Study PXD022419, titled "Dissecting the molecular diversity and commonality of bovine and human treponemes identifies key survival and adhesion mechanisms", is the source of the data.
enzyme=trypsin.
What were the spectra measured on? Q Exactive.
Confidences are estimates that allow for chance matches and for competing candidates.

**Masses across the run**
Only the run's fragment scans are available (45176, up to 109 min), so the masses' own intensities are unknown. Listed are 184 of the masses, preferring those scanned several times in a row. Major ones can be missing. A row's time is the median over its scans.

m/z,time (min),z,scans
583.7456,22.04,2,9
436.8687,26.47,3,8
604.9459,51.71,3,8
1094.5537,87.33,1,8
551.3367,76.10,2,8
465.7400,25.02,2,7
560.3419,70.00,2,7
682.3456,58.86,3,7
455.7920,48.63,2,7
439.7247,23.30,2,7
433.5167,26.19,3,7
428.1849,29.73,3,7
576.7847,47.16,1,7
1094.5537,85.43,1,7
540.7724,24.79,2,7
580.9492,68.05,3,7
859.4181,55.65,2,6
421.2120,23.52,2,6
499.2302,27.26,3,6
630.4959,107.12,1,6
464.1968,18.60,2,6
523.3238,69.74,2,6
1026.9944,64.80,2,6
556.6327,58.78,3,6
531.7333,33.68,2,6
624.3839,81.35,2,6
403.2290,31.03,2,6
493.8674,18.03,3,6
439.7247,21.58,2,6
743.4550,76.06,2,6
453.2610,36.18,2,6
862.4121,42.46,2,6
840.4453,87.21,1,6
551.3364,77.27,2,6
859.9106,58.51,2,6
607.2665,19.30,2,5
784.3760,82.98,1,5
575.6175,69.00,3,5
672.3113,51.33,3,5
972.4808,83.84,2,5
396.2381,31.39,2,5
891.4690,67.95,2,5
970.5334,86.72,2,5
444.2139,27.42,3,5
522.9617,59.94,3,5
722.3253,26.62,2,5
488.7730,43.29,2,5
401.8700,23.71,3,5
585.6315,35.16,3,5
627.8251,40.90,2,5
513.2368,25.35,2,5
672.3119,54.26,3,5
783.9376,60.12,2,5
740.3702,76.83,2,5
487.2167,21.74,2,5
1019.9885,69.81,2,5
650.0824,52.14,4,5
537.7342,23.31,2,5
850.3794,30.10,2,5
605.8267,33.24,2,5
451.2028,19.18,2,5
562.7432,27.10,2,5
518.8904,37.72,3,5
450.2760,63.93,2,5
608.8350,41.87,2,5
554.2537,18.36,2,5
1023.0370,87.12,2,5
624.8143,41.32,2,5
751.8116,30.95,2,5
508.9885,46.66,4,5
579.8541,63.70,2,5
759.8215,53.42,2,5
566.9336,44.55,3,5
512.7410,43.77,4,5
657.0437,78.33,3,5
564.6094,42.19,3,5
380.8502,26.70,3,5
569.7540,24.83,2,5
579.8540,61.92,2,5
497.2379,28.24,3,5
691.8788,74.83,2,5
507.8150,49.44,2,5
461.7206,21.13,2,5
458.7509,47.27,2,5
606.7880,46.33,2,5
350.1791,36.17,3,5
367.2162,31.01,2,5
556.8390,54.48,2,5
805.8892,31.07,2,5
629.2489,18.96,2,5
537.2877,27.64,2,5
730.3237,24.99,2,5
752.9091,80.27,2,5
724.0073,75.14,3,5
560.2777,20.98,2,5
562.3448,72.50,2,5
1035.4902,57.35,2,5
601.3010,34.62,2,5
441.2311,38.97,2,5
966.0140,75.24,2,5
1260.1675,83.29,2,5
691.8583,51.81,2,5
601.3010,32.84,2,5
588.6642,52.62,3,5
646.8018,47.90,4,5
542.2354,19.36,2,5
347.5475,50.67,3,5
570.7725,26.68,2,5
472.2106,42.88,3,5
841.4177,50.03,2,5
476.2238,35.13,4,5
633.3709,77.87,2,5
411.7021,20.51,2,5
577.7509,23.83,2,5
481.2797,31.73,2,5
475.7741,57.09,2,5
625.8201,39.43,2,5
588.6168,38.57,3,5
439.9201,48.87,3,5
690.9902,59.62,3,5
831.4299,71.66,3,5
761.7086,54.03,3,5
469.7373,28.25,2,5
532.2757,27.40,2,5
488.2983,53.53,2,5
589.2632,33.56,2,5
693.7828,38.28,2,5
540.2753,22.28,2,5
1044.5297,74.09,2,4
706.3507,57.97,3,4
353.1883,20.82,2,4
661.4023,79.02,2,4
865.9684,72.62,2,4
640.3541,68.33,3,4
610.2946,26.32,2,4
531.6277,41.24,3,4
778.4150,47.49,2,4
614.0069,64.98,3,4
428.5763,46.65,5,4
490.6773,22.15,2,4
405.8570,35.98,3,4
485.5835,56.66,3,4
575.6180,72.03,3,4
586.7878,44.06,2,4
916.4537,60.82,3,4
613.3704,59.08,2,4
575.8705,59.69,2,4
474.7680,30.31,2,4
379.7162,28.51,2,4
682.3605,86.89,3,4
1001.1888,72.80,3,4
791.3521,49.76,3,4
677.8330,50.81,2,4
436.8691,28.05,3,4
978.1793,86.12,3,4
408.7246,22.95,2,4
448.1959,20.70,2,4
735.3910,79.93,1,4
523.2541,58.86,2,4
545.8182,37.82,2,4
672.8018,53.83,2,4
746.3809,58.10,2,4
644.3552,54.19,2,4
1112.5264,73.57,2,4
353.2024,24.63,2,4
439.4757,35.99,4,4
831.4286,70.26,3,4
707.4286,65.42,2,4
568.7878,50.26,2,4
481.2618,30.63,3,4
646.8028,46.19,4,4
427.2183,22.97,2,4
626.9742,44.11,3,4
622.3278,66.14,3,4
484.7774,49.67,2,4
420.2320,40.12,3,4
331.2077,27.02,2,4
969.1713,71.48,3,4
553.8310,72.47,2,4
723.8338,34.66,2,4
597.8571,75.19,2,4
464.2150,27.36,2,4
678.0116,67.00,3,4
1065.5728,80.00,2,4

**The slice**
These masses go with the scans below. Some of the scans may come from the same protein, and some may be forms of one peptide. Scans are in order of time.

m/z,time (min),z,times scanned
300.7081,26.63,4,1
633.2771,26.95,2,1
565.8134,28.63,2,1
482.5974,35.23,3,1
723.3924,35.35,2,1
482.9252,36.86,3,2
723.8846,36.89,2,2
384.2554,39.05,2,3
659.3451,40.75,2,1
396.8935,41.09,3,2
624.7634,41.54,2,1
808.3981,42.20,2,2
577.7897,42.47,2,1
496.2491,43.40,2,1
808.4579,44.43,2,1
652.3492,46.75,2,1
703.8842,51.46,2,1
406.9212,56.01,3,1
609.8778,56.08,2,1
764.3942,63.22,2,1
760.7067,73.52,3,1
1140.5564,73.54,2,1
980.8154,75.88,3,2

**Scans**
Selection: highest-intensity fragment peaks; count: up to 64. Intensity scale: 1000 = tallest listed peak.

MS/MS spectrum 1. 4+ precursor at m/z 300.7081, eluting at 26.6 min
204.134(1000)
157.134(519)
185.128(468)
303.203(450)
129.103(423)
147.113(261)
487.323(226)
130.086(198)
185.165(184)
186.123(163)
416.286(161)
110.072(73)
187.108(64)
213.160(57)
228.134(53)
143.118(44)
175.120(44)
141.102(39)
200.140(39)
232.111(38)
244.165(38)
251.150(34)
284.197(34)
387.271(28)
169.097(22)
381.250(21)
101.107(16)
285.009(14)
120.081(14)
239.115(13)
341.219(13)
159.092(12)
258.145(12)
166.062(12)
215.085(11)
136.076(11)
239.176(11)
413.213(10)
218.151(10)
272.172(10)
Marked peaks: -
Peptide call: unidentified

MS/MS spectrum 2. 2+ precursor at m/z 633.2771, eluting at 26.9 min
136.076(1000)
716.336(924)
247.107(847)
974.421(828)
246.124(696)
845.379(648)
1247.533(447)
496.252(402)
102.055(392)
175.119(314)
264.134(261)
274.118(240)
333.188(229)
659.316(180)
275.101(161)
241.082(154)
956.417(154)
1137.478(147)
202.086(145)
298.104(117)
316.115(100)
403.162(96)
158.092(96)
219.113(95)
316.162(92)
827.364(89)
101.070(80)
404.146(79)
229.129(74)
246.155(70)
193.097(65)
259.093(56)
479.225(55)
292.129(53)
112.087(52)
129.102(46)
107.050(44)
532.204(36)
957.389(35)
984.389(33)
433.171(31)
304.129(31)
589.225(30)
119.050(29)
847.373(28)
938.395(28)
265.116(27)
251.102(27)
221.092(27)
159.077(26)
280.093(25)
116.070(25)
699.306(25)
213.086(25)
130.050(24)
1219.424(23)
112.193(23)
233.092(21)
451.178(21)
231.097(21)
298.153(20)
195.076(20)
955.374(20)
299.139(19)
Marked peaks: 175.119: y(1) +R, 246.155: y(2) +A, 333.188: y(3) +S, 496.252: y(4) +Y, 659.316: y(5) +Y, 716.336: y(6) +G, 845.379: y(7) +E, 974.421: y(8) +E, 1137.478: y(9) +Y, 292.129: b(2) +QY, 158.092: y(1)-NH3, 229.129: y(2)-NH3, 316.162: y(3)-NH3, 479.225: y(4)-NH3, 699.306: y(6)-NH3, 827.364: y(7)-H2O, 956.417: y(8)-H2O, 957.389: y(8)-NH3, 274.118: b(2)-H2O, 275.101: b(2)-NH3, 403.162: b(3)-H2O, 404.146: b(3)-NH3, 532.204: b(4)-H2O, 589.225: b(5)-H2O, 101.070: a(1), 264.134: a(2), 159.077: internal SA, 193.097: internal GY-CO, 221.092: internal GY, 231.097: internal EE-CO, 233.092: internal YS-H2O, 241.082: internal EE-H2O, 251.102: internal YS, 259.093: internal EE, 298.104: internal EEG-H2O, 316.115: internal EEG, 102.055: imm E, 112.087: imm R-NH3, 136.076: imm Y
Peptide call: QYEEGYYSAR (99%)
From: Nucleoside transporter/FeoB GTPase Gate domain-containing protein (TPE_2781, S6A2C5, Treponema pedis)

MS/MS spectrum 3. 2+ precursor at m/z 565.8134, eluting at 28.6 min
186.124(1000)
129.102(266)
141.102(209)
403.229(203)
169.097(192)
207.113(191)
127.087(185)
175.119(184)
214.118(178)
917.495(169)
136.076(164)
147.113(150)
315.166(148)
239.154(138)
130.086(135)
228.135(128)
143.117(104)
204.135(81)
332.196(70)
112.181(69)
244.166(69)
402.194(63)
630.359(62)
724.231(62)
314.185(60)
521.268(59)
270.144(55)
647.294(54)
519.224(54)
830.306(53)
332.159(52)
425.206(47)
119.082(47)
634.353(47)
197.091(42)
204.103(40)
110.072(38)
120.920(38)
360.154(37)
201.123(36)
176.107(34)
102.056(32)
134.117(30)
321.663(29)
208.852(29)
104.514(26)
Marked peaks: 147.113: y(1) +K, 204.135: y(2) +G, 332.196: y(3) +Q, 403.229: y(4) +A, 630.359: y(6) +NI, 917.495: y(9) +SSI, 214.118: b(2) +NV, 129.102: y(1)-H2O, 130.086: y(1)-NH3, 314.185: y(3)-H2O, 315.166: y(3)-NH3, 197.091: b(2)-NH3, 186.124: a(2), 201.123: internal SI, 228.135: internal IN, 402.194: internal SSIN
Peptide call: NVSSINIAQGK (99%)
From: Flagellar protein (TPE_0602, S5ZYH4, Treponema pedis)

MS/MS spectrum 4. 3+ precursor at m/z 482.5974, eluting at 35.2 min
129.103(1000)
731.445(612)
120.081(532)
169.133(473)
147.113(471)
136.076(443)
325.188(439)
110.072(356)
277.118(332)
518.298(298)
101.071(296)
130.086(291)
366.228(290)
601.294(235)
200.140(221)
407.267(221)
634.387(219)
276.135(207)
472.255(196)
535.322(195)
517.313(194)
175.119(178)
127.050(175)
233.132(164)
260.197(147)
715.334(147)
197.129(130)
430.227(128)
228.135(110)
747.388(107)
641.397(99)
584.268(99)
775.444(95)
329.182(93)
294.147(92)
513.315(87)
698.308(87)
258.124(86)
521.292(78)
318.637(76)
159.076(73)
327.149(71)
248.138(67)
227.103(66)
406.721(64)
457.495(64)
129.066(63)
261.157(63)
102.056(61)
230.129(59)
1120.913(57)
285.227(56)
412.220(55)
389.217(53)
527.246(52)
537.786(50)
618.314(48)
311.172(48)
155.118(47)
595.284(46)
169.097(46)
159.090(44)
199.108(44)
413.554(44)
Marked peaks: 147.113: y(1) +K, 260.197: y(2) +L, 407.267: y(3) +F, 535.322: y(4) +Q, 634.387: y(5) +V, 731.445: y(6) +P, 366.228: y(6)^2, 200.140: b(2) +KA, 329.182: b(3) +E, 430.227: b(4) +T, 601.294: b(6) +NG, 715.334: b(7) +N, 129.103: y(1)-H2O, 130.086: y(1)-NH3, 517.313: y(4)-H2O, 518.298: y(4)-NH3, 311.172: b(3)-H2O, 412.220: b(4)-H2O, 527.246: b(5)-NH3, 584.268: b(6)-NH3, 698.308: b(7)-NH3, 169.133: internal PV-CO, 197.129: internal PV, 228.135: internal VQ, 248.138: internal QF-CO, 276.135: internal QF, 325.188: internal PVQ, 389.217: internal QFL, 472.255: internal PVQF, 101.071: imm Q, 102.056: imm E, 120.081: imm F
Peptide call: KAETNGNPVQFLK (99%)
From: Nucleoside transporter/FeoB GTPase Gate domain-containing protein (TPE_2781, S6A2C5, Treponema pedis)

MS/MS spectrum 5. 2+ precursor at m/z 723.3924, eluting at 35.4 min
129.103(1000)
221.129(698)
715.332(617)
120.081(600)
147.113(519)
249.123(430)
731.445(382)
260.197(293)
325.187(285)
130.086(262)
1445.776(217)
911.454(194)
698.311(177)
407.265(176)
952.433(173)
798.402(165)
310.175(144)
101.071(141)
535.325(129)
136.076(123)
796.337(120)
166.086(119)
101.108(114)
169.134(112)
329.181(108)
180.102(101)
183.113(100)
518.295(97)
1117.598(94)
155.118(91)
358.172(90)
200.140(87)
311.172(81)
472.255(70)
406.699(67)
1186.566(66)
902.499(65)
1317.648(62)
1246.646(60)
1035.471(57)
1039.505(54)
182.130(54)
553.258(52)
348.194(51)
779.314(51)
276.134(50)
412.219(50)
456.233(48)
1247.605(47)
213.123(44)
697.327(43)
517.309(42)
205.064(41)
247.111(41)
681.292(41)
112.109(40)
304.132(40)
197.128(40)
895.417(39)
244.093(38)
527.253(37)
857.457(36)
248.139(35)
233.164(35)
Same neutral mass as scan 4, in a different charge state and at about the same time. Recurring here: that scan's b(2), b(3), b(7), y(1), y(2), y(3), y(4) and y(6).
Marked peaks: 147.113: y(1) +K, 260.197: y(2) +L, 407.265: y(3) +F, 535.325: y(4) +Q, 731.445: y(6) +PV, 902.499: y(8) +GN, 1117.598: y(10) +TN, 1246.646: y(11) +E, 200.140: b(2) +KA, 329.181: b(3) +E, 715.332: b(7), 358.172: b(7)^2, 406.699: b(8)^2 +P, 911.454: b(9) +V, 456.233: b(9)^2, 1039.505: b(10) +Q, 129.103: y(1)-H2O, 130.086: y(1)-NH3, 517.309: y(4)-H2O, 518.295: y(4)-NH3, 182.130: b(2)-H2O, 183.113: b(2)-NH3, 311.172: b(3)-H2O, 412.219: b(4)-H2O, 527.253: b(5)-NH3, 697.327: b(7)-H2O, 698.311: b(7)-NH3, 101.108: a(1), 1445.776: p, 169.134: internal PV-CO, 197.128: internal PV, 248.139: internal QF-CO, 276.134: internal QF, 325.187: internal PVQ, 472.255: internal PVQF, 101.071: imm Q, 120.081: imm F
Peptide call: KAETNGNPVQFLK (99%)
From: Nucleoside transporter/FeoB GTPase Gate domain-containing protein (TPE_2781, S6A2C5, Treponema pedis)
Likely co-fragmented peptide: TFVM[Oxidation]GVNENEYK (2+), giving 249.123: b(2), 310.175: y(2), 348.194: b(3), 553.258: y(4), 895.417: y(7), 952.433: y(8)

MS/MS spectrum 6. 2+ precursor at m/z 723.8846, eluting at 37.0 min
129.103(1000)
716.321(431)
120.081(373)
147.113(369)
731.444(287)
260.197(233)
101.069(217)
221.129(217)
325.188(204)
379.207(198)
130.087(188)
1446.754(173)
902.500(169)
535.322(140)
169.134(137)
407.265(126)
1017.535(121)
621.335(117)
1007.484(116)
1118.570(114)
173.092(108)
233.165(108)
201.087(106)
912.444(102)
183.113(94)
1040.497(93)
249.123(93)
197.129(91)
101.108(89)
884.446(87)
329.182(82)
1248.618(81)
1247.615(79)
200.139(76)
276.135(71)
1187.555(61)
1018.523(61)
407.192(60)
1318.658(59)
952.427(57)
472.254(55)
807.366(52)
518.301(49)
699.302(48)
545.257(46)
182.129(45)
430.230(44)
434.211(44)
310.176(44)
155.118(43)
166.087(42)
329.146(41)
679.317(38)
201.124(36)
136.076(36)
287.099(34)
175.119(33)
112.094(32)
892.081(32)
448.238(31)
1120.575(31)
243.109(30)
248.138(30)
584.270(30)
Relative to scan 4, this peptide measures about 0.98 Da heavier. Recurring here: scan 4's b(2), b(3), b(4), y(1), y(2), y(3), y(4) and y(6). Shifted by that mass: that scan's b(7) to 716.321.
Marked peaks: 147.113: y(1) +K, 260.197: y(2) +L, 407.265: y(3) +F, 535.322: y(4) +Q, 731.444: y(6) +PV, 902.500: y(8) +GN, 1017.535: y(9) +N[Deamidated], 1118.570: y(10) +T, 1247.615: y(11) +E, 1318.658: y(12) +A, 200.139: b(2) +KA, 329.182: b(3) +E, 430.230: b(4) +T, 545.257: b(5) +N[Deamidated], 716.321: b(7) +GN, 407.192: b(8)^2 +P, 912.444: b(9) +V, 1040.497: b(10) +Q, 1187.555: b(11) +F, 129.103: y(1)-H2O, 130.087: y(1)-NH3, 518.301: y(4)-NH3, 182.129: b(2)-H2O, 183.113: b(2)-NH3, 584.270: b(6)-H2O, 699.302: b(7)-NH3, 101.108: a(1), 884.446: a(9), 1446.754: p, 169.134: internal PV-CO, 173.092: internal AE-CO, 197.129: internal PV, 201.087: internal AE, 248.138: internal QF-CO, 276.135: internal QF, 287.099: internal N[Deamidated]GN, 325.188: internal PVQ, 472.254: internal PVQF, 120.081: imm F, 1248.618: y(11) M+1
Peptide call: KAETN[Deamidated]GNPVQFLK (99%)
From: Nucleoside transporter/FeoB GTPase Gate domain-containing protein (TPE_2781, S6A2C5, Treponema pedis)

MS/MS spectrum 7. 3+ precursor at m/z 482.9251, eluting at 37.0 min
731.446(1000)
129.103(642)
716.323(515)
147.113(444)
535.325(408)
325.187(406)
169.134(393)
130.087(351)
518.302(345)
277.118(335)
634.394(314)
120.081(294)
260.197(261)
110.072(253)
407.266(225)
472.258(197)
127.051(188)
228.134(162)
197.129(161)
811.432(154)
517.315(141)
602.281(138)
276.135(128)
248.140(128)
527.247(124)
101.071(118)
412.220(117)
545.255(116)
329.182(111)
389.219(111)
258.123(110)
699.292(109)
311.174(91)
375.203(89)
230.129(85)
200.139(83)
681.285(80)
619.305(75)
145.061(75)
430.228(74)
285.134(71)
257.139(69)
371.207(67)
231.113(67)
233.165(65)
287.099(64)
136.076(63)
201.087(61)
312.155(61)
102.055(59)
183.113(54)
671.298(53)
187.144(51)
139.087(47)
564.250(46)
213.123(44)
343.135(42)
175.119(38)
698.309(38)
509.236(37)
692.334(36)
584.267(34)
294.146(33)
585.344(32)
The same neutral mass as scan 6, at another charge and at about the same time. Recurring here: that scan's b(4), b(5), b(7), y(1), y(2), y(3), y(4) and y(6).
Marked peaks: 147.113: y(1) +K, 260.197: y(2) +L, 407.266: y(3) +F, 535.325: y(4) +Q, 634.394: y(5) +V, 731.446: y(6) +P, 200.139: b(2) +KA, 329.182: b(3) +E, 430.228: b(4) +T, 545.255: b(5) +N[Deamidated], 602.281: b(6) +G, 716.323: b(7) +N, 129.103: y(1)-H2O, 130.087: y(1)-NH3, 517.315: y(4)-H2O, 518.302: y(4)-NH3, 183.113: b(2)-NH3, 311.174: b(3)-H2O, 312.155: b(3)-NH3, 412.220: b(4)-H2O, 527.247: b(5)-H2O, 584.267: b(6)-H2O, 698.309: b(7)-H2O, 699.292: b(7)-NH3, 169.134: internal PV-CO, 197.129: internal PV, 201.087: internal AE, 228.134: internal VQ, 248.140: internal QF-CO, 276.135: internal QF, 287.099: internal N[Deamidated]GN, 325.187: internal PVQ, 375.203: internal VQF, 389.219: internal QFL, 472.258: internal PVQF, 585.344: internal PVQFL, 101.071: imm Q, 102.055: imm E, 120.081: imm F
Peptide call: KAETN[Deamidated]GNPVQFLK (99%)
From: Nucleoside transporter/FeoB GTPase Gate domain-containing protein (TPE_2781, S6A2C5, Treponema pedis)

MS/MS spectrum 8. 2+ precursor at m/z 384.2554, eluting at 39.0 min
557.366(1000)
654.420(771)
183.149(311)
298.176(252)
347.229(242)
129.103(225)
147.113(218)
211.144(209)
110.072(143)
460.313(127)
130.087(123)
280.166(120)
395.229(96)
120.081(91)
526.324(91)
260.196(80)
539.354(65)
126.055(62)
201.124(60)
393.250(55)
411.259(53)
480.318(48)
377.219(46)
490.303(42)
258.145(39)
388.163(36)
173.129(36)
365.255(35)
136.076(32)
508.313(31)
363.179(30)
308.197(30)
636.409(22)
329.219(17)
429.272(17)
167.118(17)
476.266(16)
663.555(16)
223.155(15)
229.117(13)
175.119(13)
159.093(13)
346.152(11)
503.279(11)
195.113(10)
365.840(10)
Marked peaks: 147.113: y(1) +K, 260.196: y(2) +L, 347.229: y(3) +S, 460.313: y(4) +L, 557.366: y(5) +P, 654.420: y(6) +P, 211.144: b(2) +IP, 308.197: b(3) +P, 508.313: b(5) +LS, 129.103: y(1)-H2O, 130.087: y(1)-NH3, 329.219: y(3)-H2O, 539.354: y(5)-H2O, 636.409: y(6)-H2O, 490.303: b(5)-H2O, 183.149: a(2), 480.318: a(5), 167.118: internal PP-CO, 173.129: internal LS-CO, 195.113: internal PP, 201.124: internal LS, 280.166: internal PLS-H2O, 298.176: internal PLS, 395.229: internal PPLS, 411.259: internal PLSL
Peptide call: IPPLSLK (99%)
From: Nucleoside transporter/FeoB GTPase Gate domain-containing protein (TPE_2781, S6A2C5, Treponema pedis)

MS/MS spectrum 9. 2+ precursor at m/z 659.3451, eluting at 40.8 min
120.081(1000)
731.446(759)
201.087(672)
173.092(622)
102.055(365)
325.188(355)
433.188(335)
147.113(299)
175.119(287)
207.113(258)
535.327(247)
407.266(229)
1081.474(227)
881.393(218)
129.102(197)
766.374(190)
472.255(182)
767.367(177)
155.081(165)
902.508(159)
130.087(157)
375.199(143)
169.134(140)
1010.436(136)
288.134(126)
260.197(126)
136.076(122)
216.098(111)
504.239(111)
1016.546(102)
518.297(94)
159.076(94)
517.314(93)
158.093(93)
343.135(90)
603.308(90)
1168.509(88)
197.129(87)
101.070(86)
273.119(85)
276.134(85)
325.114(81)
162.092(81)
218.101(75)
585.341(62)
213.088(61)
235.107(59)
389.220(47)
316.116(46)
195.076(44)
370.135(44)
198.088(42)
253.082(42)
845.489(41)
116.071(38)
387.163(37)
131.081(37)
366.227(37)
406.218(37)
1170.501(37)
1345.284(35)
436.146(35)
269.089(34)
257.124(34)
Relative to scan 5, the neutral mass is about 128.09 Da lighter. Recurring here: that scan's y(1), y(2), y(3), y(4), y(6) and y(8). Moved by the same mass: scan 5's b(3) to 201.087 (b(2) here).
Marked peaks: 147.113: y(1) +K, 260.197: y(2) +L, 407.266: y(3) +F, 535.327: y(4) +Q, 731.446: y(6) +PV, 366.227: y(6)^2, 845.489: y(7) +N, 902.508: y(8) +G, 1016.546: y(9) +N, 201.087: b(2) +AE, 129.102: y(1)-H2O, 130.087: y(1)-NH3, 517.314: y(4)-H2O, 518.297: y(4)-NH3, 173.092: a(2), 169.134: internal PV-CO, 197.129: internal PV, 198.088: internal TN-H2O, 216.098: internal TN, 273.119: internal TNG, 276.134: internal QF, 325.188: internal PVQ, 387.163: internal TNGN, 389.220: internal QFL, 472.255: internal PVQF, 585.341: internal PVQFL, 101.070: imm Q, 102.055: imm E, 120.081: imm F
Peptide call: AETNGNPVQFLK (99%)
From: Nucleoside transporter/FeoB GTPase Gate domain-containing protein (TPE_2781, S6A2C5, Treponema pedis)
Likely co-fragmented peptide: FSAEDYVEAER (2+), giving 175.119: y(1), 235.107: b(2), 375.199: y(3), 504.239: y(4), 603.308: y(5), 766.374: y(6), 1081.474: y(9), 1168.509: y(10)

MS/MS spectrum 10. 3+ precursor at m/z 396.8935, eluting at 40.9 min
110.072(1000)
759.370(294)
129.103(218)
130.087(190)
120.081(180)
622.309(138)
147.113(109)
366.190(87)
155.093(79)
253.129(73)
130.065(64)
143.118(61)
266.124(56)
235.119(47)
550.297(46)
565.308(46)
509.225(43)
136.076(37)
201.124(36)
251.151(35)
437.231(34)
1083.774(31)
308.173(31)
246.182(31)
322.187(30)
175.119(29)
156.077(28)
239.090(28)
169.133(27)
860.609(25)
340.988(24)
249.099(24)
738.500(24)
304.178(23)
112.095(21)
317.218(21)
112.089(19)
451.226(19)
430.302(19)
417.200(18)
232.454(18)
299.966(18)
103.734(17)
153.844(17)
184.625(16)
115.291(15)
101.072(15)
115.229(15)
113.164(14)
Marked peaks: 147.113: y(1) +K, 246.182: y(2) +V, 317.218: y(3) +A, 430.302: y(4) +L, 266.124: b(2) +HQ, 509.225: b(4) +WG, 622.309: b(5) +L, 759.370: b(6) +H, 129.103: y(1)-H2O, 130.087: y(1)-NH3, 249.099: b(2)-NH3, 251.151: internal LH, 308.173: internal GLH, 322.187: internal HLA, 101.072: imm Q, 110.072: imm H
Peptide call: HQWGLHLAVK (99%)
From: Nucleoside transporter/FeoB GTPase Gate domain-containing protein (TPE_2781, S6A2C5, Treponema pedis)

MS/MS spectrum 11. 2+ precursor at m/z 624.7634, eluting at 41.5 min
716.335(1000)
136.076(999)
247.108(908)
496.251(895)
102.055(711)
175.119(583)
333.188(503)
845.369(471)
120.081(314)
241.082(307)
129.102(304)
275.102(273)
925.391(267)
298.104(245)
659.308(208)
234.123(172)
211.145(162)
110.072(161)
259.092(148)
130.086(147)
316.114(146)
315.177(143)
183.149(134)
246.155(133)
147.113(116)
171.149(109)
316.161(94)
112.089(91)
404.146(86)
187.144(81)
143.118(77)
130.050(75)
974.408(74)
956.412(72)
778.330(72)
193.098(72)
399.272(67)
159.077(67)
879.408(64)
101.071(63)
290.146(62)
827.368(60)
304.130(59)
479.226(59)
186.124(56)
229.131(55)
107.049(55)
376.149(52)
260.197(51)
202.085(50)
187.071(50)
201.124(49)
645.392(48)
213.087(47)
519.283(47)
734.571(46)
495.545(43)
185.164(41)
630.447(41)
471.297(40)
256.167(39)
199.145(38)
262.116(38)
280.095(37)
Relative to scan 2, this peptide measures about 17.03 Da lighter. The peaks in common include that scan's y(1), y(2), y(3), y(4), y(5), y(6), y(7) and y(8). Moved by the same mass: that scan's b(2) to 275.102.
Marked peaks: 175.119: y(1) +R, 246.155: y(2) +A, 333.188: y(3) +S, 496.251: y(4) +Y, 659.308: y(5) +Y, 716.335: y(6) +G, 845.369: y(7) +E, 974.408: y(8) +E, 275.102: b(2) +[Gln->pyro-Glu]-QY, 404.146: b(3) +E, 229.131: y(2)-NH3, 315.177: y(3)-H2O, 316.161: y(3)-NH3, 479.226: y(4)-NH3, 827.368: y(7)-H2O, 956.412: y(8)-H2O, 247.108: a(2), 376.149: a(3), 159.077: internal SA, 187.071: internal EG, 241.082: internal EE-H2O, 259.092: internal EE, 298.104: internal EEG-H2O, 316.114: internal EEG, 101.071: imm Q, 102.055: imm E, 136.076: imm Y
Peptide call: [Gln->pyro-Glu]-QYEEGYYSAR (99%)
From: Nucleoside transporter/FeoB GTPase Gate domain-containing protein (TPE_2781, S6A2C5, Treponema pedis)

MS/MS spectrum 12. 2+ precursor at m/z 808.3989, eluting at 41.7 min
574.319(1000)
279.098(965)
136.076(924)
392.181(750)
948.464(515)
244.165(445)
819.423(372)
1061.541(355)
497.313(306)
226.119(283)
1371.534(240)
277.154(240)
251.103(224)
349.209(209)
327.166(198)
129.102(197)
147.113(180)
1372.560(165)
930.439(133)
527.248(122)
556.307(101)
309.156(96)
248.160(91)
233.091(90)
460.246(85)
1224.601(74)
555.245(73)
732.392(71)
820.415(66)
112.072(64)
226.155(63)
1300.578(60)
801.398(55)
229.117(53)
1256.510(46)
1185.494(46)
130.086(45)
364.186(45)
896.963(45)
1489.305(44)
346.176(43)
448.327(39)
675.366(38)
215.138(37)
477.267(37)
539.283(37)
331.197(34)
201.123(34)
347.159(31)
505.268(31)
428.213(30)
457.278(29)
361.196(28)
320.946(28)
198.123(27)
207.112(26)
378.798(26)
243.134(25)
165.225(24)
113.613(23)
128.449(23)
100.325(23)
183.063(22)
Marked peaks: 147.113: y(1) +K, 248.160: y(2) +T, 349.209: y(3) +T, 477.267: y(4) +Q, 574.319: y(5) +P, 675.366: y(6) +T, 732.392: y(7) +G, 819.423: y(8) +S, 948.464: y(9) +E, 1061.541: y(10) +I, 1224.601: y(11) +Y, 279.098: b(2) +YD, 392.181: b(3) +L, 555.245: b(4) +Y, 129.102: y(1)-H2O, 130.086: y(1)-NH3, 331.197: y(3)-H2O, 556.307: y(5)-H2O, 251.103: a(2), 364.186: a(3), 527.248: a(4), 198.123: internal PQ-CO, 201.123: internal DL-CO, 215.138: internal IE-CO, 226.119: internal PQ, 229.117: internal DL, 243.134: internal IE, 277.154: internal LY, 309.156: internal TPQ-H2O, 327.166: internal TPQ, 428.213: internal TPQT, 505.268: internal DLYI, 136.076: imm Y
Peptide call: YDLYIESGTPQTTK (99%)
From: Lipoprotein (TPE_0957, S5ZZ34, Treponema pedis)

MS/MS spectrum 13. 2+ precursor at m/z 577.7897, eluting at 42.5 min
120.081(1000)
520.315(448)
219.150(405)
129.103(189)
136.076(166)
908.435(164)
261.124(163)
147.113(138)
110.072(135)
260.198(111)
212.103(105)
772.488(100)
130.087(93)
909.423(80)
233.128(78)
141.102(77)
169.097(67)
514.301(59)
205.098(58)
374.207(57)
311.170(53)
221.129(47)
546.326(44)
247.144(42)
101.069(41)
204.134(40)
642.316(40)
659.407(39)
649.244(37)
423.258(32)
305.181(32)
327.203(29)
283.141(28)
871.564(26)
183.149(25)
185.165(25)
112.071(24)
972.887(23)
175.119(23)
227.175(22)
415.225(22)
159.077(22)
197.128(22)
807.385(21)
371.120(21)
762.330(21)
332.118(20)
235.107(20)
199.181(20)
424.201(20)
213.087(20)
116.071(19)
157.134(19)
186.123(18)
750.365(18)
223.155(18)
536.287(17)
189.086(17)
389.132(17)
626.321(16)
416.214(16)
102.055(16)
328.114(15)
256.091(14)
Marked peaks: 147.113: y(1) +K, 260.198: y(2) +L, 423.258: y(3) +Y, 520.315: y(4) +P, 750.365: y(6) +DD, 908.435: y(8) +GT, 247.144: b(2) +VF, 129.103: y(1)-H2O, 130.087: y(1)-NH3, 219.150: a(2), 159.077: internal GT, 205.098: internal FG, 213.087: internal DP, 233.128: internal PY-CO, 261.124: internal PY, 328.114: internal DDP, 374.207: internal PYL, 389.132: internal GTDD, 120.081: imm F, 136.076: imm Y
Peptide call: VFGTDDPYLK (99%)
From: Flagellar protein (TPE_0602, S5ZYH4, Treponema pedis)
Likely co-fragmented peptide: APNVLILQTGK (2+), giving 169.097: b(2), 204.134: y(2), 283.141: b(3), 305.181: y(3), 546.326: y(5), 659.407: y(6), 772.488: y(7), 871.564: y(8)

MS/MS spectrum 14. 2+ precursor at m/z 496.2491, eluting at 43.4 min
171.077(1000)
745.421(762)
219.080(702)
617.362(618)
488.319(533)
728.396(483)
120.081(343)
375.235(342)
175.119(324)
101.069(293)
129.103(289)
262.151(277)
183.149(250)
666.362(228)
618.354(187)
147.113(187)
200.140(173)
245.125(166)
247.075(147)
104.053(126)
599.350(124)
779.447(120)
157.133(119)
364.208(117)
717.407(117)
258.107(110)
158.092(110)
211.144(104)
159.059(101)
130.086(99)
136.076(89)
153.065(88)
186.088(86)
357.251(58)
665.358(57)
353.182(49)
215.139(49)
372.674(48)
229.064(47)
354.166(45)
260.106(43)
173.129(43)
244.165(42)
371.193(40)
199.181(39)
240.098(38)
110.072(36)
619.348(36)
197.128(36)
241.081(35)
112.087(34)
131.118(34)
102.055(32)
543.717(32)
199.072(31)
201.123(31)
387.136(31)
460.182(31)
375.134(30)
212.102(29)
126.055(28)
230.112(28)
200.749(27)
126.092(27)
Marked peaks: 175.119: y(1) +R, 262.151: y(2) +S, 375.235: y(3) +L, 488.319: y(4) +L, 617.362: y(5) +E, 745.421: y(6) +Q, 247.075: b(2) +DM, 375.134: b(3) +Q, 158.092: y(1)-NH3, 245.125: y(2)-NH3, 599.350: y(5)-H2O, 728.396: y(6)-NH3, 364.208: y(6)-H2O^2, 229.064: b(2)-H2O, 219.080: a(2), 173.129: internal LS-CO, 201.123: internal LS, 230.112: internal QE-CO, 240.098: internal QE-H2O, 258.107: internal QE, 260.106: internal MQ, 353.182: internal QEL-H2O, 371.193: internal QEL, 102.055: imm E, 104.053: imm M, 112.087: imm R-NH3
Peptide call: DMQELLSR (99%)
From: Lipoprotein (TPE_0957, S5ZZ34, Treponema pedis)

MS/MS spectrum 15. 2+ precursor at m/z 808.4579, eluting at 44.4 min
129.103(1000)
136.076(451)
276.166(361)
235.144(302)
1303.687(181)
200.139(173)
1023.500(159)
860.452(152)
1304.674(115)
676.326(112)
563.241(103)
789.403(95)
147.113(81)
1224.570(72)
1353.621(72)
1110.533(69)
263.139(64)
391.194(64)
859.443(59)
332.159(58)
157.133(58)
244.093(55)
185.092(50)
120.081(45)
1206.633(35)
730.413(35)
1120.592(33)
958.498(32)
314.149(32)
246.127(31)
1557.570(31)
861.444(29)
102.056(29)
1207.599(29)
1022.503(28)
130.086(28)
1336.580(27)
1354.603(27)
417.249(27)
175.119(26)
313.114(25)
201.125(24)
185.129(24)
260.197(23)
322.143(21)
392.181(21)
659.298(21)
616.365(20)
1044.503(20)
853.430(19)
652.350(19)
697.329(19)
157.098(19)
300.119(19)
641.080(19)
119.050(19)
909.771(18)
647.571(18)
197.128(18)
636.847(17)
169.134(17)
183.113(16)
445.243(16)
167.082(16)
Marked peaks: 147.113: y(1) +K, 260.197: y(2) +L, 616.365: y(5) +NEL, 730.413: y(6) +N, 859.443: y(7) +E, 1206.633: y(10) +SFI, 1303.687: y(11) +P, 652.350: y(11)^2, 185.129: b(2) +IA, 129.103: y(1)-H2O, 130.086: y(1)-NH3, 157.133: a(2), 102.056: imm E, 120.081: imm F
Peptide call: IAKPSFIENNELLK (90%)
From: Nucleoside transporter/FeoB GTPase Gate domain-containing protein (TPE_2781, S6A2C5, Treponema pedis)
Likely co-fragmented peptide: YVENSYAILGDDTR (2+), giving 175.119: y(1), 263.139: b(2), 276.166: y(2), 391.194: y(3), 392.181: b(3), 563.241: y(5), 676.326: y(6), 860.452: y(8), 1353.621: y(12)

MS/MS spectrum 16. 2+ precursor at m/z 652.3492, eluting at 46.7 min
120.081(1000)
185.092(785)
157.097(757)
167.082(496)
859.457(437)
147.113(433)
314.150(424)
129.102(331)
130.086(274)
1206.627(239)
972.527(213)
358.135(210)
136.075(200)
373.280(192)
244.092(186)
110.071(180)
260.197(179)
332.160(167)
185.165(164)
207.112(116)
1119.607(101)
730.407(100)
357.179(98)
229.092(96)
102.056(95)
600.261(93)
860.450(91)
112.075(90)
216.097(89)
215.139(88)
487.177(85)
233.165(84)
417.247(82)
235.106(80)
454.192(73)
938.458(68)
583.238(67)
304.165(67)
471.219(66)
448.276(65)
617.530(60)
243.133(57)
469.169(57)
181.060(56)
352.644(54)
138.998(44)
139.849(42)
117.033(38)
Compared with scan 15, this peptide measures about 312.22 Da lighter. Shared peaks include scan 15's y(1), y(2), y(6), y(7) and y(10).
Marked peaks: 147.113: y(1) +K, 260.197: y(2) +L, 373.280: y(3) +L, 730.407: y(6) +NNE, 859.457: y(7) +E, 972.527: y(8) +I, 1119.607: y(9) +F, 1206.627: y(10) +S, 185.092: b(2) +PS, 332.160: b(3) +F, 129.102: y(1)-H2O, 130.086: y(1)-NH3, 167.082: b(2)-H2O, 314.150: b(3)-H2O, 157.097: a(2), 304.165: a(3), 207.112: internal SF-CO, 215.139: internal IE-CO, 216.097: internal EN-CO, 229.092: internal NN, 235.106: internal SF, 243.133: internal IE, 244.092: internal EN, 357.179: internal IEN, 358.135: internal ENN, 471.219: internal IENN, 487.177: internal ENNE, 102.056: imm E, 120.081: imm F
Peptide call: PSFIENNELLK (99%)
From: Nucleoside transporter/FeoB GTPase Gate domain-containing protein (TPE_2781, S6A2C5, Treponema pedis)

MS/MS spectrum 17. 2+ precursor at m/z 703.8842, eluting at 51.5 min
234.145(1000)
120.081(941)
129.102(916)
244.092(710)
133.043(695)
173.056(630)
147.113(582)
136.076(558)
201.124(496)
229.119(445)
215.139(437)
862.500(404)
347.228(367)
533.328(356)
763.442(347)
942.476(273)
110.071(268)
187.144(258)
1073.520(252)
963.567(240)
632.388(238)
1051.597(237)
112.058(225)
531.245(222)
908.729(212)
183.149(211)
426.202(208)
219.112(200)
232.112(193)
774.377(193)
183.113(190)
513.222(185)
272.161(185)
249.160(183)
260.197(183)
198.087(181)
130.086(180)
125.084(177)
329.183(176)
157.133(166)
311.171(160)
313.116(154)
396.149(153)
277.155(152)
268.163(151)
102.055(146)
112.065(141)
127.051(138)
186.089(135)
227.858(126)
Marked peaks: 147.113: y(1) +K, 234.145: y(2) +S, 347.228: y(3) +I, 533.328: y(5) +SV, 632.388: y(6) +V, 763.442: y(7) +M, 862.500: y(8) +V, 963.567: y(9) +T, 229.119: b(2) +LD, 129.102: y(1)-H2O, 130.086: y(1)-NH3, 426.202: b(5)-H2O, 201.124: a(2), 244.092: internal DGA
Peptide call: LDGASTVMVSVISK (99%)
From: Nucleoside transporter/FeoB GTPase Gate domain-containing protein (TPE_2781, S6A2C5, Treponema pedis)

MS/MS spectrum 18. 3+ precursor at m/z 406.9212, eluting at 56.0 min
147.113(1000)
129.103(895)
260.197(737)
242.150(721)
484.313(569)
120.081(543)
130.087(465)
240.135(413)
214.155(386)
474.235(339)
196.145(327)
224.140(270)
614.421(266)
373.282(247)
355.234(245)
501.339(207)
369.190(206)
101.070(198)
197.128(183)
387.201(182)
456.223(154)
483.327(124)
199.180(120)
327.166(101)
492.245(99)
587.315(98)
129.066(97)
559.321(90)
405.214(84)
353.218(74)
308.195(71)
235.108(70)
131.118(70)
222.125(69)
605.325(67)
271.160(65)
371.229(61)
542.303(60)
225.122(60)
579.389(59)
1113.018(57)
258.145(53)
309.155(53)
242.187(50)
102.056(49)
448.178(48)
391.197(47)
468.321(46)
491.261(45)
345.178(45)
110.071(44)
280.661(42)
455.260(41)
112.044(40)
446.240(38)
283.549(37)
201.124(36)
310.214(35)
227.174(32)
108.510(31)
Marked peaks: 147.113: y(1) +K, 260.197: y(2) +L, 373.282: y(3) +I, 501.339: y(4) +Q, 614.421: y(5) +L, 258.145: b(2) +EK, 405.214: b(3) +F, 492.245: b(4) +S, 605.325: b(5) +I, 129.103: y(1)-H2O, 130.087: y(1)-NH3, 242.187: y(2)-H2O, 483.327: y(4)-H2O, 484.313: y(4)-NH3, 240.135: b(2)-H2O, 387.201: b(3)-H2O, 474.235: b(4)-H2O, 587.315: b(5)-H2O, 102.056: a(1), 199.180: internal IL-CO, 201.124: internal SI, 214.155: internal LQ-CO, 227.174: internal IL, 235.108: internal FS, 242.150: internal LQ, 355.234: internal ILQ, 468.321: internal ILQI, 101.070: imm Q, 120.081: imm F
Peptide call: EKFSILQILK (99%)
From: Nucleoside transporter/FeoB GTPase Gate domain-containing protein (TPE_2781, S6A2C5, Treponema pedis)

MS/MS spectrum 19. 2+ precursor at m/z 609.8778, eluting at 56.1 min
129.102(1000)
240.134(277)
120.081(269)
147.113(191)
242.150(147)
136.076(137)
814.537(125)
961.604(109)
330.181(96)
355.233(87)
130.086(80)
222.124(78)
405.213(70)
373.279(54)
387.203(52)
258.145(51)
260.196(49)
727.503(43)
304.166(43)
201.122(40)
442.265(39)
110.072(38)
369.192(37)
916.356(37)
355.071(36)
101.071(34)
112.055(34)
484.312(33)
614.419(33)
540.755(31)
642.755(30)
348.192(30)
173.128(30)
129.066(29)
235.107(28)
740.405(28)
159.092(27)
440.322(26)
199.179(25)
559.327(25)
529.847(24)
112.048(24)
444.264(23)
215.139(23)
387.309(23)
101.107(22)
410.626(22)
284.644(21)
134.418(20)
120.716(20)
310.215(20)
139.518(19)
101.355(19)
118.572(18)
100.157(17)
The same neutral mass as scan 18, at another charge and at about the same time. The peaks in common include scan 18's b(2), b(3), y(1), y(2), y(3) and y(5).
Marked peaks: 147.113: y(1) +K, 260.196: y(2) +L, 373.279: y(3) +I, 614.419: y(5) +LQ, 727.503: y(6) +I, 814.537: y(7) +S, 961.604: y(8) +F, 258.145: b(2) +EK, 405.213: b(3) +F, 129.102: y(1)-H2O, 130.086: y(1)-NH3, 484.312: y(4)-NH3, 240.134: b(2)-H2O, 387.203: b(3)-H2O, 330.181: internal FSI-H2O, 348.192: internal FSI, 355.233: internal ILQ, 442.265: internal SILQ, 101.071: imm Q, 101.107: imm K, 120.081: imm F
Peptide call: EKFSILQILK (99%)
From: Nucleoside transporter/FeoB GTPase Gate domain-containing protein (TPE_2781, S6A2C5, Treponema pedis)

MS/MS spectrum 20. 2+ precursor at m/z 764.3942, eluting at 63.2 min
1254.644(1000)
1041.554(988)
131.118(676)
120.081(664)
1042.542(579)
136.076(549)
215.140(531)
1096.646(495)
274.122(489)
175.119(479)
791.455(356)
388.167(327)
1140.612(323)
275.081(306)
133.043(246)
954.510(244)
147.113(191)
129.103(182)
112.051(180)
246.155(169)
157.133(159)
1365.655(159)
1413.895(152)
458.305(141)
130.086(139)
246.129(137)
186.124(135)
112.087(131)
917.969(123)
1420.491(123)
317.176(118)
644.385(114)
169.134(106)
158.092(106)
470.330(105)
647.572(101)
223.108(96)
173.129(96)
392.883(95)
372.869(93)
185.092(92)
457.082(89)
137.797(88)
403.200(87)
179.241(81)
Marked peaks: 175.119: y(1) +R, 246.155: y(2) +A, 458.305: y(4) +VI, 644.385: y(5) +W, 791.455: y(6) +F, 954.510: y(7) +Y, 1041.554: y(8) +S, 1140.612: y(9) +V, 1254.644: y(10) +N, 274.122: b(2) +IC[Carbamidomethyl], 388.167: b(3) +N, 158.092: y(1)-NH3, 246.129: a(2), 275.081: internal C[Carbamidomethyl]N, 112.087: imm R-NH3, 120.081: imm F, 133.043: imm C(cam), 136.076: imm Y
Peptide call: IC[Carbamidomethyl]NVSYFWVIAR (99%)
From: Nucleoside transporter/FeoB GTPase Gate domain-containing protein (TPE_2781, S6A2C5, Treponema pedis)

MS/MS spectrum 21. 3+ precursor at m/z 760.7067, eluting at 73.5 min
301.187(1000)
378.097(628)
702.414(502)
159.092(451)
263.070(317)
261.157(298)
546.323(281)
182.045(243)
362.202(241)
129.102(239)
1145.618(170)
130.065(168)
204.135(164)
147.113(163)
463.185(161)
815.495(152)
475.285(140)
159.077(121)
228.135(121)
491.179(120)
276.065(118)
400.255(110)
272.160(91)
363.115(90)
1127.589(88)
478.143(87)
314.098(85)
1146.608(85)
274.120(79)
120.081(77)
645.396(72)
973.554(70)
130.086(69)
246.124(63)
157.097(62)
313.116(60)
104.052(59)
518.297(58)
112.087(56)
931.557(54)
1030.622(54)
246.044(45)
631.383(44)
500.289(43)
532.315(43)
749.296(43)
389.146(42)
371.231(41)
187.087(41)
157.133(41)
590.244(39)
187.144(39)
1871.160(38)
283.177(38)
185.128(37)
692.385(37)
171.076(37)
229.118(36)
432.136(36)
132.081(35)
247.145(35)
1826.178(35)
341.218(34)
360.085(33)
Marked peaks: 147.113: y(1) +K, 261.157: y(2) +N, 362.202: y(3) +T, 475.285: y(4) +L, 546.323: y(5) +A, 645.396: y(6) +V, 702.414: y(7) +G, 815.495: y(8) +I, 973.554: y(10) +GT, 1145.618: y(12) +GD, 159.077: b(2) +SA, 272.160: b(3) +I, 749.296: b(7), 129.102: y(1)-H2O, 130.086: y(1)-NH3, 1127.589: y(12)-H2O, 228.135: internal GVA, 341.218: internal IGVA, 363.115: internal C[Carbamidomethyl]MA, 371.231: internal TIGV, 389.146: internal IDC[Carbamidomethyl], 478.143: internal DC[Carbamidomethyl]MA, 104.052: imm M, 159.092: imm W
Peptide call: SAIDC[Carbamidomethyl]MASWIGDGTIGVALTNK (99%)
From: Nucleoside transporter/FeoB GTPase Gate domain-containing protein (TPE_2781, S6A2C5, Treponema pedis)
Likely co-fragmented peptide: DM[Oxidation]DIVFLSALVPGK (2+), giving 204.135: y(2), 263.070: b(2), 301.187: y(3), 378.097: b(3), 400.255: y(4), 491.179: b(4), 590.244: b(5), 931.557: y(9), 1030.622: y(10)

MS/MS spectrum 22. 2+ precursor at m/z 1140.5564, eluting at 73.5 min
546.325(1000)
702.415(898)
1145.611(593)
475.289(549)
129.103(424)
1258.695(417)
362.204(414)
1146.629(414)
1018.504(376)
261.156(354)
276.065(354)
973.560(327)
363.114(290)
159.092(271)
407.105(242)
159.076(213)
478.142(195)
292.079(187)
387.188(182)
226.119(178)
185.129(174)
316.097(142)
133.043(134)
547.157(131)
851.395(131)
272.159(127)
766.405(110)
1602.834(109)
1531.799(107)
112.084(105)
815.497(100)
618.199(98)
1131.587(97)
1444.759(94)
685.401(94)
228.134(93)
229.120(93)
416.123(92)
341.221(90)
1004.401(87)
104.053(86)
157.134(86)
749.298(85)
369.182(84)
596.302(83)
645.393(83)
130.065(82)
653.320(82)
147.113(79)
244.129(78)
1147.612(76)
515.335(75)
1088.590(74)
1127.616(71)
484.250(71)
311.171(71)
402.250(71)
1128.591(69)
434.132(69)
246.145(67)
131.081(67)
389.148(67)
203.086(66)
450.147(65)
The same neutral mass as scan 21, in a different charge state and at about the same time. Recurring here: scan 21's y(3), y(4), y(5), y(6), y(7), y(8), y(10) and y(12).
Marked peaks: 147.113: y(1) +K, 261.156: y(2) +N, 362.204: y(3) +T, 475.289: y(4) +L, 546.325: y(5) +A, 645.393: y(6) +V, 702.415: y(7) +G, 815.497: y(8) +I, 973.560: y(10) +GT, 1088.590: y(11) +D, 1145.611: y(12) +G, 1258.695: y(13) +I, 1444.759: y(14) +W, 1531.799: y(15) +S, 766.405: y(15)^2, 1602.834: y(16) +A, 159.076: b(2) +SA, 272.159: b(3) +I, 387.188: b(4) +D, 749.298: b(7) +C[Carbamidomethyl]MA, 129.103: y(1)-H2O, 244.129: y(2)-NH3, 685.401: y(7)-NH3, 1127.616: y(12)-H2O, 1128.591: y(12)-NH3, 369.182: b(4)-H2O, 1004.401: b(9)-H2O, 131.081: a(2), 157.134: internal AI-CO, 185.129: internal AI, 203.086: internal MA, 228.134: internal GVA, 229.120: internal ID, 276.065: internal DC[Carbamidomethyl], 292.079: internal C[Carbamidomethyl]M, 341.221: internal IGVA, 363.114: internal C[Carbamidomethyl]MA, 389.148: internal IDC[Carbamidomethyl], 407.105: internal DC[Carbamidomethyl]M, 450.147: internal C[Carbamidomethyl]MAS, 478.142: internal DC[Carbamidomethyl]MA, 104.053: imm M, 133.043: imm C(cam), 159.092: imm W
Peptide call: SAIDC[Carbamidomethyl]MASWIGDGTIGVALTNK (99%)
From: Nucleoside transporter/FeoB GTPase Gate domain-containing protein (TPE_2781, S6A2C5, Treponema pedis)

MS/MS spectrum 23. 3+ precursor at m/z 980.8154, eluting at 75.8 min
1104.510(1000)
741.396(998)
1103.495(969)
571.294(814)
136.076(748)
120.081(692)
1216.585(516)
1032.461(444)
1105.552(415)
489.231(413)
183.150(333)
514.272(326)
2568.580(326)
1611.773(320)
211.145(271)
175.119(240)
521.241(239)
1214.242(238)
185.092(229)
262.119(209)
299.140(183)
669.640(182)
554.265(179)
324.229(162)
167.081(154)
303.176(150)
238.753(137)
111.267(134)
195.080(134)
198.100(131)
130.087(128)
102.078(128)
Marked peaks: 175.119: y(1) +R, 514.272: y(4) +PQN, 571.294: y(5) +G, 741.396: y(7) +GL, 1032.461: y(9) +C[Carbamidomethyl]M, 1103.495: y(10) +A, 1216.585: y(11) +I, 1611.773: b(14), 554.265: y(5)-NH3, 299.140: a(2), 167.081: internal SP-H2O, 183.150: internal IP-CO, 185.092: internal SP, 211.145: internal IP, 324.229: internal PLI, 489.231: internal PYLD, 136.076: imm Y
Peptide call: YYESPYLDVSIPSPLIAC[Carbamidomethyl]MGLGPQNR (90%)
From: Lipoprotein (TPE_0957, S5ZZ34, Treponema pedis)

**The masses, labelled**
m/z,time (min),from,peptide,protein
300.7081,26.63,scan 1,unlabelled,-
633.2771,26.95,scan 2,QYEEGYYSAR,Nucleoside transporter/FeoB GTPase Gate domain-containing protein (S6A2C5)
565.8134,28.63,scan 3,NVSSINIAQGK,Flagellar protein (S5ZYH4)
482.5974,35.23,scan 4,KAETNGNPVQFLK,Nucleoside transporter/FeoB GTPase Gate domain-containing protein (S6A2C5)
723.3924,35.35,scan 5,KAETNGNPVQFLK,Nucleoside transporter/FeoB GTPase Gate domain-containing protein (S6A2C5)
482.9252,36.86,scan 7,KAETN[Deamidated]GNPVQFLK,Nucleoside transporter/FeoB GTPase Gate domain-containing protein (S6A2C5)
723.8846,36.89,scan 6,KAETN[Deamidated]GNPVQFLK,Nucleoside transporter/FeoB GTPase Gate domain-containing protein (S6A2C5)
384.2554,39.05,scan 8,IPPLSLK,Nucleoside transporter/FeoB GTPase Gate domain-containing protein (S6A2C5)
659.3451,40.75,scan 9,AETNGNPVQFLK,Nucleoside transporter/FeoB GTPase Gate domain-containing protein (S6A2C5)
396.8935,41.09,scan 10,HQWGLHLAVK,Nucleoside transporter/FeoB GTPase Gate domain-containing protein (S6A2C5)
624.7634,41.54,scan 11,[Gln->pyro-Glu]-QYEEGYYSAR,Nucleoside transporter/FeoB GTPase Gate domain-containing protein (S6A2C5)
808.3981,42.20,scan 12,YDLYIESGTPQTTK,Lipoprotein (S5ZZ34)
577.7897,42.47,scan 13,VFGTDDPYLK,Flagellar protein (S5ZYH4)
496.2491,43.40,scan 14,DMQELLSR,Lipoprotein (S5ZZ34)
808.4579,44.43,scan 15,IAKPSFIENNELLK,Nucleoside transporter/FeoB GTPase Gate domain-containing protein (S6A2C5)
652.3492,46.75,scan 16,PSFIENNELLK,Nucleoside transporter/FeoB GTPase Gate domain-containing protein (S6A2C5)
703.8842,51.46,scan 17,LDGASTVMVSVISK,Nucleoside transporter/FeoB GTPase Gate domain-containing protein (S6A2C5)
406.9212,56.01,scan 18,EKFSILQILK,Nucleoside transporter/FeoB GTPase Gate domain-containing protein (S6A2C5)
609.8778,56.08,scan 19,EKFSILQILK,Nucleoside transporter/FeoB GTPase Gate domain-containing protein (S6A2C5)
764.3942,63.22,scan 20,IC[Carbamidomethyl]NVSYFWVIAR,Nucleoside transporter/FeoB GTPase Gate domain-containing protein (S6A2C5)
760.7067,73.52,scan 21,SAIDC[Carbamidomethyl]MASWIGDGTIGVALTNK,Nucleoside transporter/FeoB GTPase Gate domain-containing protein (S6A2C5)
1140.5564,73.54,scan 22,SAIDC[Carbamidomethyl]MASWIGDGTIGVALTNK,Nucleoside transporter/FeoB GTPase Gate domain-containing protein (S6A2C5)
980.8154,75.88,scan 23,YYESPYLDVSIPSPLIAC[Carbamidomethyl]MGLGPQNR,Lipoprotein (S5ZZ34)

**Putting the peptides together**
- Scans 2, 4, 5, 6, 7, 8, 9, 10, 11, 15, 16, 17, 18, 19, 20, 21 and 22: 11 peptides of Nucleoside transporter/FeoB GTPase Gate domain-containing protein (TPE_2781, S6A2C5, Treponema pedis). These scans cover residues 7-16, 34-47, 79-92, 94-105, 182-213, 264-270 and 293-315 of its 454 residues.
- Scans 3 and 13: 2 peptides of Flagellar protein (TPE_0602, S5ZYH4, Treponema pedis). These scans cover residues 114-134 of its 235 residues.
- Scans 12, 14 and 23: 3 peptides of Lipoprotein (TPE_0957, S5ZZ34, Treponema pedis). These scans cover residues 126-151, 153-160 and 228-241 of its 284 residues.